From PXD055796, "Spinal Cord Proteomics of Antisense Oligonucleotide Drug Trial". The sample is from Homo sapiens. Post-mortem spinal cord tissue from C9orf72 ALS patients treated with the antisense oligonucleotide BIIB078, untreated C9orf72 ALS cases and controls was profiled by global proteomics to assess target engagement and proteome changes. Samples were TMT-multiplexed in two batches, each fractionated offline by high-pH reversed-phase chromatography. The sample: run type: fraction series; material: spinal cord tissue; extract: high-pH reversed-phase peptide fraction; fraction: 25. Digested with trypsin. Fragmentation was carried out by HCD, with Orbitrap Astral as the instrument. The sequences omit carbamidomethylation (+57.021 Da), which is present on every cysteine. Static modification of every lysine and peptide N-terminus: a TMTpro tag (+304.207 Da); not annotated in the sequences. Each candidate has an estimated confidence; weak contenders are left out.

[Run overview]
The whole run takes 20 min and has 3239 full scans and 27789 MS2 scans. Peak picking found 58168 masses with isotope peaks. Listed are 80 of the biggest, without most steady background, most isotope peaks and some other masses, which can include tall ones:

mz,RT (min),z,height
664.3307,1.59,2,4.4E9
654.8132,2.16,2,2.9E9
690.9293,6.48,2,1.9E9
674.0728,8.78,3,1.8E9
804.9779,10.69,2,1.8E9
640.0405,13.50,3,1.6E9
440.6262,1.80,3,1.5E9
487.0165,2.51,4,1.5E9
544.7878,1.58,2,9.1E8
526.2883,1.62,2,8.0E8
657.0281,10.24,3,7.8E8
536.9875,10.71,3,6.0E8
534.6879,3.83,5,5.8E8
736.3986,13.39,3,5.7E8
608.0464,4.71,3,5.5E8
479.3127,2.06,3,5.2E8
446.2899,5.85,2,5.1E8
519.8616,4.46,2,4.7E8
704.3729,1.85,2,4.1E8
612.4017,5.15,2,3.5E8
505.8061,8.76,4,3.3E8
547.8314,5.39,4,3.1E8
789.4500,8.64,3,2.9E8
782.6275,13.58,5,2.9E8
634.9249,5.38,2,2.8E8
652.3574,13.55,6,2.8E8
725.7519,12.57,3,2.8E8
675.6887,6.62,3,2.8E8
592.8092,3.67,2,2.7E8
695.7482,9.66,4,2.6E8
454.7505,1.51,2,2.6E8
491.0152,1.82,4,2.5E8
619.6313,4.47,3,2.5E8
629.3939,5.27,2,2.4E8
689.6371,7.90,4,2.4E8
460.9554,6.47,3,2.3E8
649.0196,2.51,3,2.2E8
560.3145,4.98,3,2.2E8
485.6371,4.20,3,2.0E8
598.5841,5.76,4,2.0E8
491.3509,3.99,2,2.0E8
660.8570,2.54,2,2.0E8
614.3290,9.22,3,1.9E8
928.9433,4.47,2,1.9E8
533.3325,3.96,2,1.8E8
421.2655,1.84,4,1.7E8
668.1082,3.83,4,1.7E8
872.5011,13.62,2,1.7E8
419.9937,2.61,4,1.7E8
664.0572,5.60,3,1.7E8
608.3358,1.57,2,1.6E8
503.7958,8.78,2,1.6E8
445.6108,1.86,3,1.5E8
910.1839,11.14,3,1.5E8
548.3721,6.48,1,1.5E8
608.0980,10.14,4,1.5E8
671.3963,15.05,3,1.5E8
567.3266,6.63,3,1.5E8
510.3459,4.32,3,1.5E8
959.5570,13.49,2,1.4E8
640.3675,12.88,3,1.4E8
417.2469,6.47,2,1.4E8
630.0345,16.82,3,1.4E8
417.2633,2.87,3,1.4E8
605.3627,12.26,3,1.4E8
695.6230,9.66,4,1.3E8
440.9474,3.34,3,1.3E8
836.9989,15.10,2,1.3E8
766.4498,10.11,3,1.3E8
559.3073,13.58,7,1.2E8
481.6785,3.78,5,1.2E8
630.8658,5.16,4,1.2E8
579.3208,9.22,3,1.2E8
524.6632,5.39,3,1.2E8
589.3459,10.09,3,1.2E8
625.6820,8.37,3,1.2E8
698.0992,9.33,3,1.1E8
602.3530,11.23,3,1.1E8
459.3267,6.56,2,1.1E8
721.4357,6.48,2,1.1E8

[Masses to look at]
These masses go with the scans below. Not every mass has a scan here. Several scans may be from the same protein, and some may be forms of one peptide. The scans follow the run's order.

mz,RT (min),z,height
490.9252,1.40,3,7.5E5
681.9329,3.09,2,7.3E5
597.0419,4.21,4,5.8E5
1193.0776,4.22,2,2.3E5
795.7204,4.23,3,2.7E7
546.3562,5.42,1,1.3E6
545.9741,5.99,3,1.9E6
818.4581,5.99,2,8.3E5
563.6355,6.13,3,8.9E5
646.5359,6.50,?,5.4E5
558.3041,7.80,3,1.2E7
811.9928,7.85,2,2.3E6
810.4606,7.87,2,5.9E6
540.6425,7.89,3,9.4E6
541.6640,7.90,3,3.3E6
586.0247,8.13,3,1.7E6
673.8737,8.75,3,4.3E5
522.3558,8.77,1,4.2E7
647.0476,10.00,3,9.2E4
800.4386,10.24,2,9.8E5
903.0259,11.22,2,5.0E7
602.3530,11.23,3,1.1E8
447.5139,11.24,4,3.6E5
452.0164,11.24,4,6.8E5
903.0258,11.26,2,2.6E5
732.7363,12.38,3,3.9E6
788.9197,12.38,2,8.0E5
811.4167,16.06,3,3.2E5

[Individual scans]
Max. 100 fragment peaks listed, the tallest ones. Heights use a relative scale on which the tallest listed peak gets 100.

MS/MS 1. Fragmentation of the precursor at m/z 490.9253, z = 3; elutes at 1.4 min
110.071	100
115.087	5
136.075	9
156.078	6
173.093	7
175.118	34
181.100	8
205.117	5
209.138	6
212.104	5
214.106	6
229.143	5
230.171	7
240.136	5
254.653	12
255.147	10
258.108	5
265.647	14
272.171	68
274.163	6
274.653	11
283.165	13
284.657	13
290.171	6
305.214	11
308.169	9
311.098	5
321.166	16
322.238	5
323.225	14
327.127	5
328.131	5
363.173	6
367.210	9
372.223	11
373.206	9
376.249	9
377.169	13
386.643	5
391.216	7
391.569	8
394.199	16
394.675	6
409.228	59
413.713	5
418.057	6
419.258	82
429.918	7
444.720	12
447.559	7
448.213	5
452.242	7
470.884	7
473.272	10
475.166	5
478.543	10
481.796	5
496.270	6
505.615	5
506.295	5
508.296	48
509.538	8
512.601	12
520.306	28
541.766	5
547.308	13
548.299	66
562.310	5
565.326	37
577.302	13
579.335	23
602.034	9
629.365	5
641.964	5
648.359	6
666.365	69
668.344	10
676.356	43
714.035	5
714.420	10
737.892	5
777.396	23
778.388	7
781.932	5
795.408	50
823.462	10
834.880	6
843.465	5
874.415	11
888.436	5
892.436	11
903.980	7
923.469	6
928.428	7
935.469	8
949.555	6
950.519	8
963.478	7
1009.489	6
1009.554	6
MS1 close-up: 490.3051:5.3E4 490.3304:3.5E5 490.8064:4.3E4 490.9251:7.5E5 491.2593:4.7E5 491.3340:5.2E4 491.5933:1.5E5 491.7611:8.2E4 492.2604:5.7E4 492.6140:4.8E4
Matched peaks: 175.12 -> y1 +R; 272.17 -> y2 +P; 409.23 -> y3 +H; 205.12 -> y3(2+); 508.30 -> y4 +V; 254.65 -> y4(2+); 579.34 -> y5 +A; 290.17 -> y5(2+); 666.37 -> y6 +S; 795.41 -> y7 +E; 923.47 -> y8 +Q; 419.26 -> b1 +N; 548.30 -> b2 +E; 676.36 -> b3 +Q; 892.44 -> b5 +ES; 963.48 -> b6 +A; 255.15 -> y2-NH3; 391.22 -> y3-H2O; 562.31 -> y5-NH3; 777.40 -> y7-H2O; 778.39 -> y7-NH3; 874.42 -> b5-H2O; 520.31 -> a2; 648.36 -> a3; 935.47 -> a6; 258.11 -> int EQ; 308.17 -> int AVH; 110.07 -> immonium H; 305.21 -> tag ion
Best candidate: NEQESAVHPR, probability 0.99
Source protein: Drebrin-like protein (DBNL, Q9UJU6)

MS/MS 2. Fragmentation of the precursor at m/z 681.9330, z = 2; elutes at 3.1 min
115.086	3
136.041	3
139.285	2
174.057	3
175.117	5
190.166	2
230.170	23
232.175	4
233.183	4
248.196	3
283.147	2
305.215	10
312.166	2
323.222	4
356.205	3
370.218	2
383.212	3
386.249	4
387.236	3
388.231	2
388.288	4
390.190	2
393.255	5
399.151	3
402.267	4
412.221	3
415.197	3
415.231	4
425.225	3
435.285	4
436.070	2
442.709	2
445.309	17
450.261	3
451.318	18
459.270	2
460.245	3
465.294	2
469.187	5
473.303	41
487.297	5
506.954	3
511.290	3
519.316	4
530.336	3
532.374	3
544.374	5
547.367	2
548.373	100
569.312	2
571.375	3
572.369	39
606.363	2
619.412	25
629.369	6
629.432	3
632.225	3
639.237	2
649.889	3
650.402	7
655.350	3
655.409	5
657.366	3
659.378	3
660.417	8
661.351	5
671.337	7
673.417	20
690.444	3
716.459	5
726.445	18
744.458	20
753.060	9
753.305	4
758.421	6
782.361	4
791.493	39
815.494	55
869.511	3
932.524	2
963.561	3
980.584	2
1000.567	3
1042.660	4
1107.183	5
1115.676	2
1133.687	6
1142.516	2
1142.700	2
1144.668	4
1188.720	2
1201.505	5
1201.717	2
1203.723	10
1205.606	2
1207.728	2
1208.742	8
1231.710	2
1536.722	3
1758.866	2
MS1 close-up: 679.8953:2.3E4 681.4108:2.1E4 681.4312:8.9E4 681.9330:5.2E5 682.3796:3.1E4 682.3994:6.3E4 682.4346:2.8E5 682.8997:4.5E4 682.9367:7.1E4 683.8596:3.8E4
Matched peaks: 451.32 -> y1 +K; 548.37 -> y2 +P; 619.41 -> y3 +A; 690.44 -> y4 +A; 791.49 -> y5 +T; 402.27 -> b1 +P; 473.30 -> b2 +A; 572.37 -> b3 +V; 673.42 -> b4 +T; 744.46 -> b5 +A; 815.49 -> b6 +A; 655.41 -> b4-H2O; 726.45 -> b5-H2O; 445.31 -> a2; 544.37 -> a3; 716.46 -> a5; 305.22 -> tag ion
Best candidate: PAVTAAPK, probability 0.99
Source protein: Alpha-crystallin B chain (CRYAB, P02511)

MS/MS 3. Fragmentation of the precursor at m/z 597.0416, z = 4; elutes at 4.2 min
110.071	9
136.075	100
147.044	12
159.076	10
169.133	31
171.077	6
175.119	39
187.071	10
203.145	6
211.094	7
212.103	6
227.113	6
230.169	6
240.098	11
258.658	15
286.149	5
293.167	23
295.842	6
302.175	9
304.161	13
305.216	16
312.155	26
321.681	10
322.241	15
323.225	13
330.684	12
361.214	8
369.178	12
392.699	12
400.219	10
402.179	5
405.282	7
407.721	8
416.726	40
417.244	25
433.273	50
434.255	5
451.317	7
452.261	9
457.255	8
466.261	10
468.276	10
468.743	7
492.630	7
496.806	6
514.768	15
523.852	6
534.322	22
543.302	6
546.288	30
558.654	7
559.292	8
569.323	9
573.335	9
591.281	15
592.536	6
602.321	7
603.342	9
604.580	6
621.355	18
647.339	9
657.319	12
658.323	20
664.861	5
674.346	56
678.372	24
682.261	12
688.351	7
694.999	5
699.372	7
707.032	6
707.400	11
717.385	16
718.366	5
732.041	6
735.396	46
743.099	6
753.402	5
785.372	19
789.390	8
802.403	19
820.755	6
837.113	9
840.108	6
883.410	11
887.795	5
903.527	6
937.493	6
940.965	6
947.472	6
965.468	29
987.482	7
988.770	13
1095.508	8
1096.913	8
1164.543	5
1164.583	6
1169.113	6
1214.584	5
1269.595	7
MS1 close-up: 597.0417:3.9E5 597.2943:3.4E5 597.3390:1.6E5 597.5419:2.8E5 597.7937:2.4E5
Matched peaks: 175.12 -> y1 +R; 304.16 -> y2 +E; 417.24 -> y3 +L; 546.29 -> y4 +E; 674.35 -> y5 +Q; 802.40 -> y6 +Q; 965.47 -> y7 +Y; 433.27 -> b1 +Q; 534.32 -> b2 +T; 621.36 -> b3 +S; 678.37 -> b4 +G; 735.40 -> b5 +G; 286.15 -> y2-H2O; 400.22 -> y3-NH3; 657.32 -> y5-NH3; 785.37 -> y6-NH3; 392.70 -> y6-H2O(2+); 603.34 -> b3-H2O; 717.39 -> b5-H2O; 718.37 -> b5-NH3; 405.28 -> a1; 707.40 -> a5; 592.54 -> p-H2O(4+); 159.08 -> int AS; 187.07 -> int DA; 212.10 -> int GGP; 312.16 -> int PVD; 369.18 -> int GPVD; 136.08 -> immonium Y; 305.22 -> tag ion
Best candidate: QTSGGPVDASSEYQQELER, probability 0.99
Source protein: ATP synthase peripheral stalk subunit F6, mitochondrial (ATP5PF, P18859)

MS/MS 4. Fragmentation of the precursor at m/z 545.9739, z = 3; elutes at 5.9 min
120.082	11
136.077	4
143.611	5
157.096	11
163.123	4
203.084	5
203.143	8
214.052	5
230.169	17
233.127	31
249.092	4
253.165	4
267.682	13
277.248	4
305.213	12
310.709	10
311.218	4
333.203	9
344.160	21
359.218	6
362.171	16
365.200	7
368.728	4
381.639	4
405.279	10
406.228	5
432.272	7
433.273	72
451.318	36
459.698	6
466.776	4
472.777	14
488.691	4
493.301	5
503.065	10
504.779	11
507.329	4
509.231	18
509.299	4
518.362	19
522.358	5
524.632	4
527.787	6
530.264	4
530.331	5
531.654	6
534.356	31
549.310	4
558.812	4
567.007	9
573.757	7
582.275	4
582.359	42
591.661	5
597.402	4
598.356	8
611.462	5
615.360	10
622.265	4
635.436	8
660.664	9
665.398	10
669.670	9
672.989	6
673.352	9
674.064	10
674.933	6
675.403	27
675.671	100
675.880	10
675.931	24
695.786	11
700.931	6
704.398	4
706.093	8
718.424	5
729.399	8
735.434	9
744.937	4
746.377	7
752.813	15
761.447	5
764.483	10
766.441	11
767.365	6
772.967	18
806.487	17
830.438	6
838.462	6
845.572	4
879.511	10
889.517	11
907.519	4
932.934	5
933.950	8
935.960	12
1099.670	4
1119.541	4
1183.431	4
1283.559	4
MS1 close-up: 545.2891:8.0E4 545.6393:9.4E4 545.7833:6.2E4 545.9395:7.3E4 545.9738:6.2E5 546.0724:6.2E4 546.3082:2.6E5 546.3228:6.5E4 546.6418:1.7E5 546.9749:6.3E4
Matched peaks: 451.32 -> y1 +K; 582.36 -> y2 +M; 729.40 -> y3 +M(ox); 365.20 -> y3(2+); 830.44 -> y4 +T; 433.27 -> b1 +Q; 907.52 -> b5; 665.40 -> y3-CH4SO; 333.20 -> y3-CH4SO(2+); 766.44 -> y4-CH4SO; 889.52 -> b5-H2O; 405.28 -> a1; 518.36 -> a2; 344.16 -> int PYT-H2O; 362.17 -> int PYT; 136.08 -> immonium Y; 305.21 -> tag ion
Best candidate: QIPYTM(ox)MK, probability 0.90; alternatively QIPYTMM(ox)K, probability 0.05
Same sequence; the site is what is uncertain.
Source protein: Solute carrier family 25 member 3 (SLC25A3, Q00325)

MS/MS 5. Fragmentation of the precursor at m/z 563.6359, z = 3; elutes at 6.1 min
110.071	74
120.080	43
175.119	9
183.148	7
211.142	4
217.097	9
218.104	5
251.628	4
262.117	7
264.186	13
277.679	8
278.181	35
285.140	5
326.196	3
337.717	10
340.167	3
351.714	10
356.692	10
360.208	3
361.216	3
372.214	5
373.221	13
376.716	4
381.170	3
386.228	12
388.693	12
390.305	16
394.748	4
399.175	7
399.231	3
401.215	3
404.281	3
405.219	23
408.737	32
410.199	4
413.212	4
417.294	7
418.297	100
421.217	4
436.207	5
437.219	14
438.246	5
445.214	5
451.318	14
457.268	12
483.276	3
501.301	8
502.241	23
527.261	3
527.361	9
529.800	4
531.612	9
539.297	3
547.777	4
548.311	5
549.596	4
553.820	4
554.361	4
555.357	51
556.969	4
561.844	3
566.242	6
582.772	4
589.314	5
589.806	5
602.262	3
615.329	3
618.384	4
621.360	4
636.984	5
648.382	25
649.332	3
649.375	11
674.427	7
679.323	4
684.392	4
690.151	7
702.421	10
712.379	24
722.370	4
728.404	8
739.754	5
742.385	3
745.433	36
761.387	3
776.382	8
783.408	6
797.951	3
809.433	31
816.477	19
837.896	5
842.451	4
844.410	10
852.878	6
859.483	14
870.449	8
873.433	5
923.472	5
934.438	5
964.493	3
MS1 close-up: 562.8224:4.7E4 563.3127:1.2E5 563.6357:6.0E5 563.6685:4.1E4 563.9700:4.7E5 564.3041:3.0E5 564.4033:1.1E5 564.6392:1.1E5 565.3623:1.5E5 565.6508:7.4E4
Matched peaks: 175.12 -> y1 +R; 566.24 -> y4 +PM(ox)M(ox); 679.32 -> y5 +L; 340.17 -> y5(2+); 776.38 -> y6 +P; 388.69 -> y6(2+); 873.43 -> y7 +P; 437.22 -> y7(2+); 418.30 -> b1 +I; 555.36 -> b2 +H; 278.18 -> b2(2+); 702.42 -> b3 +F; 351.71 -> b3(2+); 816.48 -> b4 +N; 408.74 -> b4(2+); 457.27 -> b5(2+) +P; 502.24 -> y4-CH4SO; 615.33 -> y5-CH4SO; 712.38 -> y6-CH4SO; 356.69 -> y6-CH4SO(2+); 809.43 -> y7-CH4SO; 405.22 -> y7-CH4SO(2+); 923.47 -> y8-CH4SO; 553.82 -> b7-NH3(2+); 390.31 -> a1; 527.36 -> a2; 674.43 -> a3; 183.15 -> int PL-CO; 211.14 -> int PL; 262.12 -> int FN; 399.18 -> int HFN; 110.07 -> immonium H; 120.08 -> immonium F
Best candidate: IHFNPPLPM(ox)M(ox)R, probability 0.99
Source protein: Amine oxidase [flavin-containing] B (MAOB, P27338)

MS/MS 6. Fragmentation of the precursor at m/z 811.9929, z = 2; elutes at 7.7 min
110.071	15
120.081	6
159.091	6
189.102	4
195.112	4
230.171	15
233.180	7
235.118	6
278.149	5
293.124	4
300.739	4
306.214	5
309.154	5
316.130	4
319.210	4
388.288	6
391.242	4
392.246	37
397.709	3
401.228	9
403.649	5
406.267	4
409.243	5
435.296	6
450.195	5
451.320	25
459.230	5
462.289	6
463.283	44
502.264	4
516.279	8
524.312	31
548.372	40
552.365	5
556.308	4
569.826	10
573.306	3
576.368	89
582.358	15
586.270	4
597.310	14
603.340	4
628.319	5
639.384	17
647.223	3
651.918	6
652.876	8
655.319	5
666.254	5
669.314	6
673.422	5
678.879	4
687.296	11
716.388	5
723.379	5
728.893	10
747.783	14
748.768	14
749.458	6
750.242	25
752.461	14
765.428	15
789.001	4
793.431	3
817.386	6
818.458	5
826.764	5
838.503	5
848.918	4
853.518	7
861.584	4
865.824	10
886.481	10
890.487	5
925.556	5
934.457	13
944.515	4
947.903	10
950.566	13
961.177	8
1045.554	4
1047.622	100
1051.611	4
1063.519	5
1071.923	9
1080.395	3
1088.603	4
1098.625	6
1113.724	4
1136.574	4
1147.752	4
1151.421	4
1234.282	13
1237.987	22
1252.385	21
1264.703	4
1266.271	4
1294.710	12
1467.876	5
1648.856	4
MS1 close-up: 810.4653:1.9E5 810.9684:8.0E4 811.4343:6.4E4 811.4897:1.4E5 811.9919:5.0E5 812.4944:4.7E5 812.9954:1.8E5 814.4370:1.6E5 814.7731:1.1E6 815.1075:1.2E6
Matched peaks: 451.32 -> y1 +K; 582.36 -> y2 +M; 639.38 -> y3 +G; 752.46 -> y4 +L; 853.52 -> y5 +T; 950.57 -> y6 +P; 1047.62 -> y7 +P; 524.31 -> y7(2+); 392.25 -> b1 +S; 463.28 -> b2 +A; 576.37 -> b3 +I; 673.42 -> b4 +P; 435.30 -> a2; 548.37 -> a3; 195.11 -> int PP; 409.24 -> int IPPT; 597.31 -> int PPTLGM
Best candidate: SAIPPTLGMK, probability 0.99
Source protein: Amine oxidase [flavin-containing] B (MAOB, P27338)

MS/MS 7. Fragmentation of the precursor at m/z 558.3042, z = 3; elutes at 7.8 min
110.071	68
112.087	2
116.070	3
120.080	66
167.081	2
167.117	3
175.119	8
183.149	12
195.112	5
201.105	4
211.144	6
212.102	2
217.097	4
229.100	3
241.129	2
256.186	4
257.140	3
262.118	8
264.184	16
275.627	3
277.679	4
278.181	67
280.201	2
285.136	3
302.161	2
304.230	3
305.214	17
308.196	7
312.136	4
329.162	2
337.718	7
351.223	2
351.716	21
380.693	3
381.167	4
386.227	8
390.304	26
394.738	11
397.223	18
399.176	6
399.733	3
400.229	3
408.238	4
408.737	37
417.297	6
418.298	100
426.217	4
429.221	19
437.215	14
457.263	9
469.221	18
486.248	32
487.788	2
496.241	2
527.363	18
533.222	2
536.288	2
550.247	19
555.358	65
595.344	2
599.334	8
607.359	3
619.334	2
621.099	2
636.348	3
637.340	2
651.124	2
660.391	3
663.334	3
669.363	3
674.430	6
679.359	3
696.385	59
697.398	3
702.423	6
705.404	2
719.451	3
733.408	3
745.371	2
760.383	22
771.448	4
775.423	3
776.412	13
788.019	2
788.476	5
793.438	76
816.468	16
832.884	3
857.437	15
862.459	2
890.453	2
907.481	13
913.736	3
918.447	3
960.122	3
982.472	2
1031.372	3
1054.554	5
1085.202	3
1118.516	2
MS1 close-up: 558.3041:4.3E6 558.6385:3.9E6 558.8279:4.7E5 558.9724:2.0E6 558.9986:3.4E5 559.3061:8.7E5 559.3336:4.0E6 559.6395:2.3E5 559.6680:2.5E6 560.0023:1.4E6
Relative to scan 5, this peptide measures about 16.00 Da lighter. Shared peaks include that scan's b2, b2(2+), b3, b3(2+), b4, b4(2+), b5(2+) and y1. Shifted by that mass, divided by the ion's charge: that scan's y4 to 550.25, y5 to 663.33, y6 to 760.38, y6(2+) to 380.69, y7 to 857.44.
Matched peaks: 175.12 -> y1 +R; 550.25 -> y4 +PMM(ox); 275.63 -> y4(2+); 663.33 -> y5 +L; 760.38 -> y6 +P; 380.69 -> y6(2+); 857.44 -> y7 +P; 429.22 -> y7(2+); 486.25 -> y8(2+) +N; 418.30 -> b1 +I; 555.36 -> b2 +H; 278.18 -> b2(2+); 702.42 -> b3 +F; 351.72 -> b3(2+); 816.47 -> b4 +N; 408.74 -> b4(2+); 457.26 -> b5(2+) +P; 533.22 -> y4-NH3; 599.33 -> y5-CH4SO; 696.39 -> y6-CH4SO; 793.44 -> y7-CH4SO; 397.22 -> y7-CH4SO(2+); 907.48 -> y8-CH4SO; 1054.55 -> y9-CH4SO; 399.73 -> b4-H2O(2+); 390.30 -> a1; 527.36 -> a2; 674.43 -> a3; 788.48 -> a4; 167.12 -> int PP-CO; 183.15 -> int PL-CO; 195.11 -> int PP; 201.11 -> int PM-CO; 211.14 -> int PL; 212.10 -> int NP; 229.10 -> int PM; 257.14 -> int HF-CO; 262.12 -> int FN; 285.14 -> int HF; 308.20 -> int PPL; 399.18 -> int HFN; 536.29 -> int PPLPM; 110.07 -> immonium H; 112.09 -> immonium R-NH3; 120.08 -> immonium F; 305.21 -> tag ion
Best candidate: IHFNPPLPMM(ox)R, probability 0.55; alternatively IHFNPPLPM(ox)MR, probability 0.45
Same sequence; the site is what is uncertain.
Source protein: Amine oxidase [flavin-containing] B (MAOB, P27338)

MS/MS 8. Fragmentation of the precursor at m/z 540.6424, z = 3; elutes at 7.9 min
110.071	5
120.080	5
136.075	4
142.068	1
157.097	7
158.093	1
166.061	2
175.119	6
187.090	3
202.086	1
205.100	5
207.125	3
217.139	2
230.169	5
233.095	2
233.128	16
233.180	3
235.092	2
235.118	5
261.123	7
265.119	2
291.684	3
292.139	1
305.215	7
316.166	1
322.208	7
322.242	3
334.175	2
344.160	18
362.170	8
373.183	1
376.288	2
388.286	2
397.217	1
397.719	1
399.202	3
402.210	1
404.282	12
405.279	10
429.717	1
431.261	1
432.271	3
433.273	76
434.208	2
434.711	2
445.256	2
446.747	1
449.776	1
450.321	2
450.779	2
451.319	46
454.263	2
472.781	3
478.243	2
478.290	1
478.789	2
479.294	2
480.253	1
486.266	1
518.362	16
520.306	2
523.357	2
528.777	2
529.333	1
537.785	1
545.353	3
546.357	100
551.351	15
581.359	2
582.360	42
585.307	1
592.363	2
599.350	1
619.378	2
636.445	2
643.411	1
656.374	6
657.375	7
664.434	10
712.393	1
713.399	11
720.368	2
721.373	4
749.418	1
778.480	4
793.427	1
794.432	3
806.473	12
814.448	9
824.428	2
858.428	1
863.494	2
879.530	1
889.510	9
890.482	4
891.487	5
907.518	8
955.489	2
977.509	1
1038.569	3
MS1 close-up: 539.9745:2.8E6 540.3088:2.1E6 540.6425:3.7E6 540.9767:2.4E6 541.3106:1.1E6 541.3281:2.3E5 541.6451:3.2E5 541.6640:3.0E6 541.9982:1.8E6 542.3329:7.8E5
Against scan 4, the neutral mass is about 15.99 Da lighter. Recurring here: scan 4's b1, b5, y1 and y2. Moved by the same mass: that scan's y3 to 713.40, y4 to 814.45.
Matched peaks: 451.32 -> y1 +K; 582.36 -> y2 +M; 291.68 -> y2(2+); 713.40 -> y3 +M; 814.45 -> y4 +T; 977.51 -> y5 +Y; 537.79 -> y6(2+) +P; 433.27 -> b1 +Q; 546.36 -> b2 +I; 643.41 -> b3 +P; 806.47 -> b4 +Y; 907.52 -> b5 +T; 1038.57 -> b6 +M; 480.25 -> y5-H2O(2+); 528.78 -> y6-H2O(2+); 529.33 -> b2-NH3; 889.51 -> b5-H2O; 405.28 -> a1; 518.36 -> a2; 778.48 -> a4; 879.53 -> a5; 205.10 -> int TM-CO; 233.10 -> int TM; 233.13 -> int PY-CO; 261.12 -> int PY; 265.12 -> int YT; 344.16 -> int PYT-H2O; 362.17 -> int PYT; 136.08 -> immonium Y; 305.22 -> tag ion
Best candidate: QIPYTMMK, probability 0.99
Source protein: Solute carrier family 25 member 3 (SLC25A3, Q00325)

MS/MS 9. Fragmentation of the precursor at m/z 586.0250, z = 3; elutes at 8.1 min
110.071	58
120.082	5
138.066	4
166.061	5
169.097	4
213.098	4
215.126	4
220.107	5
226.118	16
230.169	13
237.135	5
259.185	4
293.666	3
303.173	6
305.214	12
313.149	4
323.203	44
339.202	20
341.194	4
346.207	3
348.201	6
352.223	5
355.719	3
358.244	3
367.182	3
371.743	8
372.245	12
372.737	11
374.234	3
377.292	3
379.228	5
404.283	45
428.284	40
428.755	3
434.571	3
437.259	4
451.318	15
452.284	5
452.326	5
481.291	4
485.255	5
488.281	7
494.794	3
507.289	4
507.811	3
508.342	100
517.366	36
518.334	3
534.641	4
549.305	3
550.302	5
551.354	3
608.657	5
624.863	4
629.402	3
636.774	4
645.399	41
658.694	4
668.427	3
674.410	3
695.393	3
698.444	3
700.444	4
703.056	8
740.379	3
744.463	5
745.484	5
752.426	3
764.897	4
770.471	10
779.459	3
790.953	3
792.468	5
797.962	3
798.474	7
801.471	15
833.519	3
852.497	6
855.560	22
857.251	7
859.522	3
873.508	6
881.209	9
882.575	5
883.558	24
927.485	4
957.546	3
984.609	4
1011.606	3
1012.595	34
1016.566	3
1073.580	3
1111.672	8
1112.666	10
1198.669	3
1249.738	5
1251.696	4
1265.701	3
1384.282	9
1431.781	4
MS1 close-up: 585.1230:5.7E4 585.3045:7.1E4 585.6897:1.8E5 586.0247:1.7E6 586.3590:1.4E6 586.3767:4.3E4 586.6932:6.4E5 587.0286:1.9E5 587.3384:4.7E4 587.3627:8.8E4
Matched peaks: 451.32 -> y1 +K; 508.34 -> y2 +G; 645.40 -> y3 +H; 323.20 -> y3(2+); 744.46 -> y4 +V; 372.74 -> y4(2+); 873.51 -> y5 +E; 437.26 -> y5(2+); 404.28 -> b1 +V; 517.37 -> b2 +L; 770.47 -> b5 +GD(-h2o)V; 883.56 -> b6 +I; 1012.60 -> b7 +E; 1111.67 -> b8 +V; 624.86 -> b9(2+) +H; 855.56 -> a6; 984.61 -> a7; 237.14 -> int VH; 110.07 -> immonium H; 305.21 -> tag ion; 1112.67 -> b8 13C
Best candidate: VLGD(-h2o)VIEVHGK, probability 0.85
Source protein: Alpha-crystallin B chain (CRYAB, P02511)

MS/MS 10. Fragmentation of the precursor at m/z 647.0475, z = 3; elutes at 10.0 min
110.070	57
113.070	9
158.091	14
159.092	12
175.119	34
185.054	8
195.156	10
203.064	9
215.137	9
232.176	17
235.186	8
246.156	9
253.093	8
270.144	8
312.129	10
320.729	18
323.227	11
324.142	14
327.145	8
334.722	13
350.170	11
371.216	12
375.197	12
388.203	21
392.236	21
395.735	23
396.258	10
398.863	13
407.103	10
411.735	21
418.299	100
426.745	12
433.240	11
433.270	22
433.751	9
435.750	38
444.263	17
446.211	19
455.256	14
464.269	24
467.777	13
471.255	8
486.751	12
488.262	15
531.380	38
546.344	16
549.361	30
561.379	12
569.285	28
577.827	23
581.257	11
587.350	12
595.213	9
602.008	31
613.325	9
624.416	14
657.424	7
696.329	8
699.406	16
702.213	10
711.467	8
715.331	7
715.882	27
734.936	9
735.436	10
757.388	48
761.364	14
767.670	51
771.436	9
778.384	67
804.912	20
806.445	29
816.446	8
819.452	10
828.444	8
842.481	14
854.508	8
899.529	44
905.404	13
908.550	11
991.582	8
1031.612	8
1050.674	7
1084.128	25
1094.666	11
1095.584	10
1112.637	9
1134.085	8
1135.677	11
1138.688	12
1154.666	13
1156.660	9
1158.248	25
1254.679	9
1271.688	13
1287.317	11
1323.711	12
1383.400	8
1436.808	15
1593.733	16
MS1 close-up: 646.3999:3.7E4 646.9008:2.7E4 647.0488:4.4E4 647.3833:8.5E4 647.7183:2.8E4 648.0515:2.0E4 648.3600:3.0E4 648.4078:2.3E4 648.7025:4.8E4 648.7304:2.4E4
Matched peaks: 175.12 -> y1 +R; 246.16 -> y2 +A; 375.20 -> y3 +E; 587.35 -> y5 +VL; 899.53 -> y8 +NVV; 1156.66 -> y11 +SGL; 1271.69 -> y12 +D; 418.30 -> b1 +L; 531.38 -> b2 +L; 334.72 -> b3(2+) +H; 392.24 -> b4(2+) +D; 435.75 -> b5(2+) +S; 464.27 -> b6(2+) +G; 1154.67 -> b8 +LN; 577.83 -> b8(2+); 158.09 -> y1-NH3; 471.26 -> y4-NH3; 1254.68 -> y12-NH3; 426.75 -> b5-H2O(2+); 455.26 -> b6-H2O(2+); 110.07 -> immonium H
Best candidate: LLHDSGLNVVVLEAR, probability 0.99
Source protein: Amine oxidase [flavin-containing] B (MAOB, P27338)

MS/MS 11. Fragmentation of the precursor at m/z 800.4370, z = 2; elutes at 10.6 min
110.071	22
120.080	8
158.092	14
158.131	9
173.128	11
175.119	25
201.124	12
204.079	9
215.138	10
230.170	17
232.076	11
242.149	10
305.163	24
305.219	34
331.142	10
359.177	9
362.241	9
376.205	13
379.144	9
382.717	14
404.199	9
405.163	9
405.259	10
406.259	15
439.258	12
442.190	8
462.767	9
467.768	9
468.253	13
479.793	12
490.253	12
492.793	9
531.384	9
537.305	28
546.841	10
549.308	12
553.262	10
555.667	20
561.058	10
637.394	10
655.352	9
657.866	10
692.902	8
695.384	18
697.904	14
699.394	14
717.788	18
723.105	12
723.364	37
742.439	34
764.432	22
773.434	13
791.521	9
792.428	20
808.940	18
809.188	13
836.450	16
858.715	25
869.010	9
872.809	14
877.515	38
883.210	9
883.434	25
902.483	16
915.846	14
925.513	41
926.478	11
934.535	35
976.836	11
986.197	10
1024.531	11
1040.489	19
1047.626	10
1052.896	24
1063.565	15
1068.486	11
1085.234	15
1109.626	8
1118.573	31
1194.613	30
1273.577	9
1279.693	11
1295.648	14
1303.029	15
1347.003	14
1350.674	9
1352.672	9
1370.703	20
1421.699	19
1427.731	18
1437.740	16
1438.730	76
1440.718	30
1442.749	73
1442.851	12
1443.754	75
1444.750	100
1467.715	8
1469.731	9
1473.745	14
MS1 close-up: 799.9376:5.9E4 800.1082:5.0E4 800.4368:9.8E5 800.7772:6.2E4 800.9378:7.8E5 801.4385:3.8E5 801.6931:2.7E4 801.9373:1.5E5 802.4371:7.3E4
Matched peaks: 175.12 -> y1 +R; 553.26 -> y4 +CAF; 723.36 -> y6 +GI; 836.45 -> y7 +L; 1063.57 -> y9 +VQ; 1194.61 -> y10 +M; 406.26 -> b1 +T; 537.31 -> b2 +M; 764.43 -> b4 +VQ; 877.52 -> b5 +L; 934.54 -> b6 +G; 1047.63 -> b7 +I; 158.09 -> y1-NH3; 305.16 -> y2-NH3; 376.21 -> y3-NH3; 120.08 -> immonium F
Best candidate: TMVQLGICAFR, probability 0.99
Source protein: Eukaryotic translation initiation factor 3 subunit C-like protein (EIF3CL, B5ME19) (or a close relative)

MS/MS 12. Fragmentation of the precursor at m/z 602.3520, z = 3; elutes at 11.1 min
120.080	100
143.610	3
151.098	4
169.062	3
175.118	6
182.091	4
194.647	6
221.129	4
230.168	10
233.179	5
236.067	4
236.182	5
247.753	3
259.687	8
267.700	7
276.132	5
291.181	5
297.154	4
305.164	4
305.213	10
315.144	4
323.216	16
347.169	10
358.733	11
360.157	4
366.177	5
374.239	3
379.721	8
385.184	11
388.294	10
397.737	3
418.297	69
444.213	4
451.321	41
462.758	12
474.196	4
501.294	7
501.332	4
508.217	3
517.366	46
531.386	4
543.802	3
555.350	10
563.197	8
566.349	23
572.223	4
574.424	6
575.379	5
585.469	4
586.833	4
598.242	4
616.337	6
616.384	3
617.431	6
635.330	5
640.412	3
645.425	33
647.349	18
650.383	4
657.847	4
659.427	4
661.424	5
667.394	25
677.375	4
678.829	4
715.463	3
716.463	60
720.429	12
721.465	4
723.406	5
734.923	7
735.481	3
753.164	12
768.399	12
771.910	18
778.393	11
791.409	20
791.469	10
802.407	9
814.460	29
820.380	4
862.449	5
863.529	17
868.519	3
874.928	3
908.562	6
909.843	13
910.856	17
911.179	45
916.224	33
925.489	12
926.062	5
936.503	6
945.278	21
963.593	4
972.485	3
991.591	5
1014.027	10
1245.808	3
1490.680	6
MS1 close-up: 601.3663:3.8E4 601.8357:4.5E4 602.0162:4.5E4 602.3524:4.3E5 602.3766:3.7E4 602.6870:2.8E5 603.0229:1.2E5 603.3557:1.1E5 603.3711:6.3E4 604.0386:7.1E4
Matched peaks: 451.32 -> y1 +K; 566.35 -> y2 +D; 667.39 -> y3 +T; 814.46 -> y4 +F; 418.30 -> b1 +L; 517.37 -> b2 +V; 645.43 -> b3 +Q; 716.46 -> b4 +A; 863.53 -> b5 +F; 991.59 -> b6 +Q; 925.49 -> y5-NH3; 462.76 -> y5-H2O(2+); 617.43 -> a3; 963.59 -> a6; 276.13 -> int FQ; 347.17 -> int QAF; 120.08 -> immonium F; 305.21 -> tag ion
Best candidate: LVQAFQFTDK, probability 0.99
Source protein: Peroxiredoxin-1 (PRDX1, Q06830)

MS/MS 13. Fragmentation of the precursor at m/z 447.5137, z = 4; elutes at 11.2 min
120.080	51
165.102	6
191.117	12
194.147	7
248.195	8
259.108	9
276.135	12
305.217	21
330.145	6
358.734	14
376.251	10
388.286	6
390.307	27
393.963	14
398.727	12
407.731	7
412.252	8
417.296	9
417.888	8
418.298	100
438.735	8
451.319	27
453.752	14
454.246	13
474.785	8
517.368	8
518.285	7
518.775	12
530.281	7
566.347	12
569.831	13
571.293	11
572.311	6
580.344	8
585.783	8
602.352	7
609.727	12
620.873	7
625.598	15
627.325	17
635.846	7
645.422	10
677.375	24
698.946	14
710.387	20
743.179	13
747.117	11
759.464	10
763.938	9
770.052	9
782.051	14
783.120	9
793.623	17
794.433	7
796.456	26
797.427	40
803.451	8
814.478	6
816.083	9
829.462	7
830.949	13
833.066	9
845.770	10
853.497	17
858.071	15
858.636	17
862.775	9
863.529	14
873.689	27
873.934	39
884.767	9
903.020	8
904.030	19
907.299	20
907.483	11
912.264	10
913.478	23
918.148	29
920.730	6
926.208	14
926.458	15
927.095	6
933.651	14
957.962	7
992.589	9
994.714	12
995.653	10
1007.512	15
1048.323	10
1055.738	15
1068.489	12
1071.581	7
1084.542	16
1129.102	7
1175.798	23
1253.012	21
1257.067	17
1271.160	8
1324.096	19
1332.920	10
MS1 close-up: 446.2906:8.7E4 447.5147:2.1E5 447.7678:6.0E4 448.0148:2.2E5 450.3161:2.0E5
Matched peaks: no assignments
Best candidate: no peptide assigned

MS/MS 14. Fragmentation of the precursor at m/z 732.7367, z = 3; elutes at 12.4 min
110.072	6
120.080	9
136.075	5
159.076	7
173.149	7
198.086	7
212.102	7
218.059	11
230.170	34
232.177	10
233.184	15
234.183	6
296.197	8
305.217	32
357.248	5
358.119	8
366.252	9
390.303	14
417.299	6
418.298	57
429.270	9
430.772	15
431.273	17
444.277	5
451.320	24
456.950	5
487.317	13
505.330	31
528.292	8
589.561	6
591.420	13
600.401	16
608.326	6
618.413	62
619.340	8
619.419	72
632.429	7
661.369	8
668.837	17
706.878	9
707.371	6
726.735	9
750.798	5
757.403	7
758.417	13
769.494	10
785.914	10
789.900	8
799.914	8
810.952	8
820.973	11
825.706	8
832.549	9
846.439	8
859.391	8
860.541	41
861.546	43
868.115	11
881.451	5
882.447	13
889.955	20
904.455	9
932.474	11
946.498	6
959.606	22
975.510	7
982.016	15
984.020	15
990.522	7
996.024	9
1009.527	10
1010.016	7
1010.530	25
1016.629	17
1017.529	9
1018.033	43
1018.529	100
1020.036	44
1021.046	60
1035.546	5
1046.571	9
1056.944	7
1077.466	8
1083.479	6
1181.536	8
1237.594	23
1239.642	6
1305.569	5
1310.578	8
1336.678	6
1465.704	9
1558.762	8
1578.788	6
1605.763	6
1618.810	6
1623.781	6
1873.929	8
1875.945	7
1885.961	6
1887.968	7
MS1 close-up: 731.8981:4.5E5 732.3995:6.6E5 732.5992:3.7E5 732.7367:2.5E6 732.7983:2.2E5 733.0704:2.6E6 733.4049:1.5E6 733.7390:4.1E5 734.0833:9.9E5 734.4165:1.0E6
Matched peaks: no assignments
Best candidate: no reliable match

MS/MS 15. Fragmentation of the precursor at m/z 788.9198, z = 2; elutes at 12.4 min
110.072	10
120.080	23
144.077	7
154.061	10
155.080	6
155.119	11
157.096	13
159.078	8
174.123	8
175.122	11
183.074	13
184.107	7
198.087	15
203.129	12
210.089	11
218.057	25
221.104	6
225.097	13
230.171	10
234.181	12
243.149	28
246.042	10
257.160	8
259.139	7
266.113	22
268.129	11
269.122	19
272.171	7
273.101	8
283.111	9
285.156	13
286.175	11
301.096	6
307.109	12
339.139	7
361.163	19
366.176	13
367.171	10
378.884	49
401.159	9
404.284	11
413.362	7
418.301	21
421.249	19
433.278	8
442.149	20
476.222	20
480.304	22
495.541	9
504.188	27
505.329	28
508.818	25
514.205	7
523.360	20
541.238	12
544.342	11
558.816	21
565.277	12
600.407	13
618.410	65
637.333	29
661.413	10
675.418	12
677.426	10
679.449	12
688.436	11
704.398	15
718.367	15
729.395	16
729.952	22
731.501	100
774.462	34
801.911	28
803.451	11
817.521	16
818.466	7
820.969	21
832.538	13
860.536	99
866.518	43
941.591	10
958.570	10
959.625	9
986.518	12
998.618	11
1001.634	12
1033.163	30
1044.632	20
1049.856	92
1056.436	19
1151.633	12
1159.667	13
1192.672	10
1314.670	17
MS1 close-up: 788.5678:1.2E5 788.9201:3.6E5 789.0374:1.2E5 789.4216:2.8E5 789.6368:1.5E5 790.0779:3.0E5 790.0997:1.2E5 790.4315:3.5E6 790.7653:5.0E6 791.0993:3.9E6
Matched peaks: no assignments
Best candidate: unknown

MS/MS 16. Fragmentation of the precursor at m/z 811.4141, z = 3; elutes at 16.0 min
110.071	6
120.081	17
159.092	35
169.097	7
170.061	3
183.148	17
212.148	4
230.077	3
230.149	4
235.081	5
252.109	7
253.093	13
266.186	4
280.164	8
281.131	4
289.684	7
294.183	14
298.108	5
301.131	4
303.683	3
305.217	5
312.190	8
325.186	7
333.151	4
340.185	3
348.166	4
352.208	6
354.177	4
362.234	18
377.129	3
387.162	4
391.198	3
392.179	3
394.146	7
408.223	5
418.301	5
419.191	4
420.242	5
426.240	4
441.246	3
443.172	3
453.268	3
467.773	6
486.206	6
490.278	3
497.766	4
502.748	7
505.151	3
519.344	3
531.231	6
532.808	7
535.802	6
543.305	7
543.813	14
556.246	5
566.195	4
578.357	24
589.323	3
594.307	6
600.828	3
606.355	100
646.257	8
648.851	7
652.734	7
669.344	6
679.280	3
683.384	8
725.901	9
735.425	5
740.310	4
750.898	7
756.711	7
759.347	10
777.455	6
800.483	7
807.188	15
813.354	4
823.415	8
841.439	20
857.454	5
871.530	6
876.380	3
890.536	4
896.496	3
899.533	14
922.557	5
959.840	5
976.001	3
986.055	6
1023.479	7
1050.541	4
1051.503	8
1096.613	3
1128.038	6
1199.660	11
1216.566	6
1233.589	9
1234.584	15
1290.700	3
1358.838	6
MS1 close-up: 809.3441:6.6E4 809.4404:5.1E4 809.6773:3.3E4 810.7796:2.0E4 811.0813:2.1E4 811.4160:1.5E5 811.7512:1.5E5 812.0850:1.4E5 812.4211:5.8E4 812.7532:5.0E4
Matched peaks: 531.23 -> y4; 646.26 -> y5 +D; 759.35 -> y6 +L; 1233.59 -> y10; 362.23 -> b1 +G; 606.36 -> b3 +PF; 899.53 -> b6 +PPV; 1199.66 -> b8 +WN; 1216.57 -> y10-NH3; 578.36 -> a3; 871.53 -> a6; 294.18 -> int PPV; 312.19 -> int PIT; 325.19 -> int NPI; 392.18 -> int YLD; 441.25 -> int FPPV; 594.31 -> int PPVWN; 110.07 -> immonium H; 120.08 -> immonium F; 159.09 -> immonium W
Best candidate: GPFPPVWNPITYLDHNNF, probability 0.90
Source protein: Amine oxidase [flavin-containing] B (MAOB, P27338)

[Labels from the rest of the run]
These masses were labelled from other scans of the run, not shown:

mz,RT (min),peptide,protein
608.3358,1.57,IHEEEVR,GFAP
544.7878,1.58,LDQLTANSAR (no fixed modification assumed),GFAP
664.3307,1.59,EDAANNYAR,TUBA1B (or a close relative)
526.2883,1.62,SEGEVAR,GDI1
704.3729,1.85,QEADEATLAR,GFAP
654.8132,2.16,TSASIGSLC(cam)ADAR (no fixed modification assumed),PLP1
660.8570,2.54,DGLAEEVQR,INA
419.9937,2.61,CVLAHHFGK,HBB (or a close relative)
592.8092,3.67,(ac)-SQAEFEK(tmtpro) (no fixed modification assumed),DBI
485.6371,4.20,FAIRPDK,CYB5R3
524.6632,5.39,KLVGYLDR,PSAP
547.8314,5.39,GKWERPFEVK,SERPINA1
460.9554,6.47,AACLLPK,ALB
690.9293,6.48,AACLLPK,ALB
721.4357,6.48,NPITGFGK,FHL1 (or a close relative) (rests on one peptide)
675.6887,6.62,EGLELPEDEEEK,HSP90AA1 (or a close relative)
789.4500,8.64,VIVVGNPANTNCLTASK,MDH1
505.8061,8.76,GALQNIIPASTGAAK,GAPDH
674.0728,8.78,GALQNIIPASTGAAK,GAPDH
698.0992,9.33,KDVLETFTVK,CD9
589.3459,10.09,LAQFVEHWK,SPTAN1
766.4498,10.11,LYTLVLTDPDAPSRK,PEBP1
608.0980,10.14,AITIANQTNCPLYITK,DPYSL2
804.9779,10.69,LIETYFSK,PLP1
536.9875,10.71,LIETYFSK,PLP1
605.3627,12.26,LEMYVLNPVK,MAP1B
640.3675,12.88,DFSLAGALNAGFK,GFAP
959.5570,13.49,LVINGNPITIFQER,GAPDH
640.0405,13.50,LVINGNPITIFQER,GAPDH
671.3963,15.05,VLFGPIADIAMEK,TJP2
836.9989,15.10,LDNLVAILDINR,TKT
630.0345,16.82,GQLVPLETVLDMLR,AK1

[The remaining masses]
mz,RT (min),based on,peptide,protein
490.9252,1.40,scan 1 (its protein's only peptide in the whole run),NEQESAVHPR,DBNL (rests on one peptide)
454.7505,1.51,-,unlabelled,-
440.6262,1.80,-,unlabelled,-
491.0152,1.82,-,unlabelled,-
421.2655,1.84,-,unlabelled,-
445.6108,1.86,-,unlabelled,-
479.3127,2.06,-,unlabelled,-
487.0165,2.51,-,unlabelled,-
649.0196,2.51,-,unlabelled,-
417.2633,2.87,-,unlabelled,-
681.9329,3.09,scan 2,PAVTAAPK,CRYAB
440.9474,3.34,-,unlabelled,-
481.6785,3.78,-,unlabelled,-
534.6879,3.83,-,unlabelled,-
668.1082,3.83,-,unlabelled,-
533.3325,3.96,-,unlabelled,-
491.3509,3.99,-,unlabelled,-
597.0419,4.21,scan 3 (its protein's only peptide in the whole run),QTSGGPVDASSEYQQELER,ATP5PF (rests on one peptide)
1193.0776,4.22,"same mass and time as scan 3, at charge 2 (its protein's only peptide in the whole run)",QTSGGPVDASSEYQQELER,ATP5PF (rests on one peptide)
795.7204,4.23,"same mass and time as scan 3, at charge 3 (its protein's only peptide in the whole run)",QTSGGPVDASSEYQQELER,ATP5PF (rests on one peptide)
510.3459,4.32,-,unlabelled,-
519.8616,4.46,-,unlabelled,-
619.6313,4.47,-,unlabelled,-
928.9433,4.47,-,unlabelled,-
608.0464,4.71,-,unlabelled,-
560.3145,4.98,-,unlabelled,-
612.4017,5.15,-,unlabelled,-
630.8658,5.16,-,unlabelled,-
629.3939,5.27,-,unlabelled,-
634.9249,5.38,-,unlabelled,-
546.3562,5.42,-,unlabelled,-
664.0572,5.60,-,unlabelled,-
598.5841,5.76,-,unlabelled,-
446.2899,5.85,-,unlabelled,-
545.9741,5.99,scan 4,QIPYTM(ox)MK (site uncertain),SLC25A3
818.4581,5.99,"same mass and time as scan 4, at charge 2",QIPYTM(ox)MK (site uncertain),SLC25A3
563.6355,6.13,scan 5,IHFNPPLPM(ox)M(ox)R,MAOB
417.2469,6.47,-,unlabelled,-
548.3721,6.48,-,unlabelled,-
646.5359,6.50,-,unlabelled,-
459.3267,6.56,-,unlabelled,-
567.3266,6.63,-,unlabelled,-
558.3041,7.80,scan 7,IHFNPPLPMM(ox)R (site uncertain),MAOB
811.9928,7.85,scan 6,SAIPPTLGMK,MAOB
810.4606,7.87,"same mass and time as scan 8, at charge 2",QIPYTMMK,SLC25A3
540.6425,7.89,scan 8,QIPYTMMK,SLC25A3
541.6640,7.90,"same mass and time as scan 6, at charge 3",SAIPPTLGMK,MAOB
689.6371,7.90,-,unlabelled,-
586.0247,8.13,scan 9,VLGD(-h2o)VIEVHGK,CRYAB
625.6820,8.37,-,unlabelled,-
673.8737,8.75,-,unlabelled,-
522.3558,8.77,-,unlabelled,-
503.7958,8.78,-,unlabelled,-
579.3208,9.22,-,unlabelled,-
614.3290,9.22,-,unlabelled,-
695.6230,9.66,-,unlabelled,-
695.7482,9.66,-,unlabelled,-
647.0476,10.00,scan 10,LLHDSGLNVVVLEAR,MAOB
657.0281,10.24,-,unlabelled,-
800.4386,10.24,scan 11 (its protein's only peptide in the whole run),TMVQLGICAFR,EIF3CL (or a close relative) (rests on one peptide)
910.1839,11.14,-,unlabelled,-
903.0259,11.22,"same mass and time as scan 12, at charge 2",LVQAFQFTDK,PRDX1
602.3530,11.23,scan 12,LVQAFQFTDK,PRDX1
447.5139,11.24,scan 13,unlabelled,-
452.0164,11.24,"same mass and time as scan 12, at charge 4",LVQAFQFTDK,PRDX1
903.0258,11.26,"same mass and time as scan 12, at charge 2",LVQAFQFTDK,PRDX1
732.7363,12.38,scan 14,unlabelled,-
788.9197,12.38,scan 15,unlabelled,-
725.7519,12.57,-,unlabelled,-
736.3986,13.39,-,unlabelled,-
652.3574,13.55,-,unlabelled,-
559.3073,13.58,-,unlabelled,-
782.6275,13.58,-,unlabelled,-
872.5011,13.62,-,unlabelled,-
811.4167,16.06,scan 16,GPFPPVWNPITYLDHNNF,MAOB

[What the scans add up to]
- Scans 2 and 9: 2 peptides of Alpha-crystallin B chain (CRYAB, P02511). These scans cover residues 93-103 and 167-174 of its 175 residues.
- Scans 5, 6, 7, 10 and 16: 4 peptides of Amine oxidase [flavin-containing] B (MAOB, P27338). These scans cover residues 22-36, 101-118 and 262-282 of its 520 residues.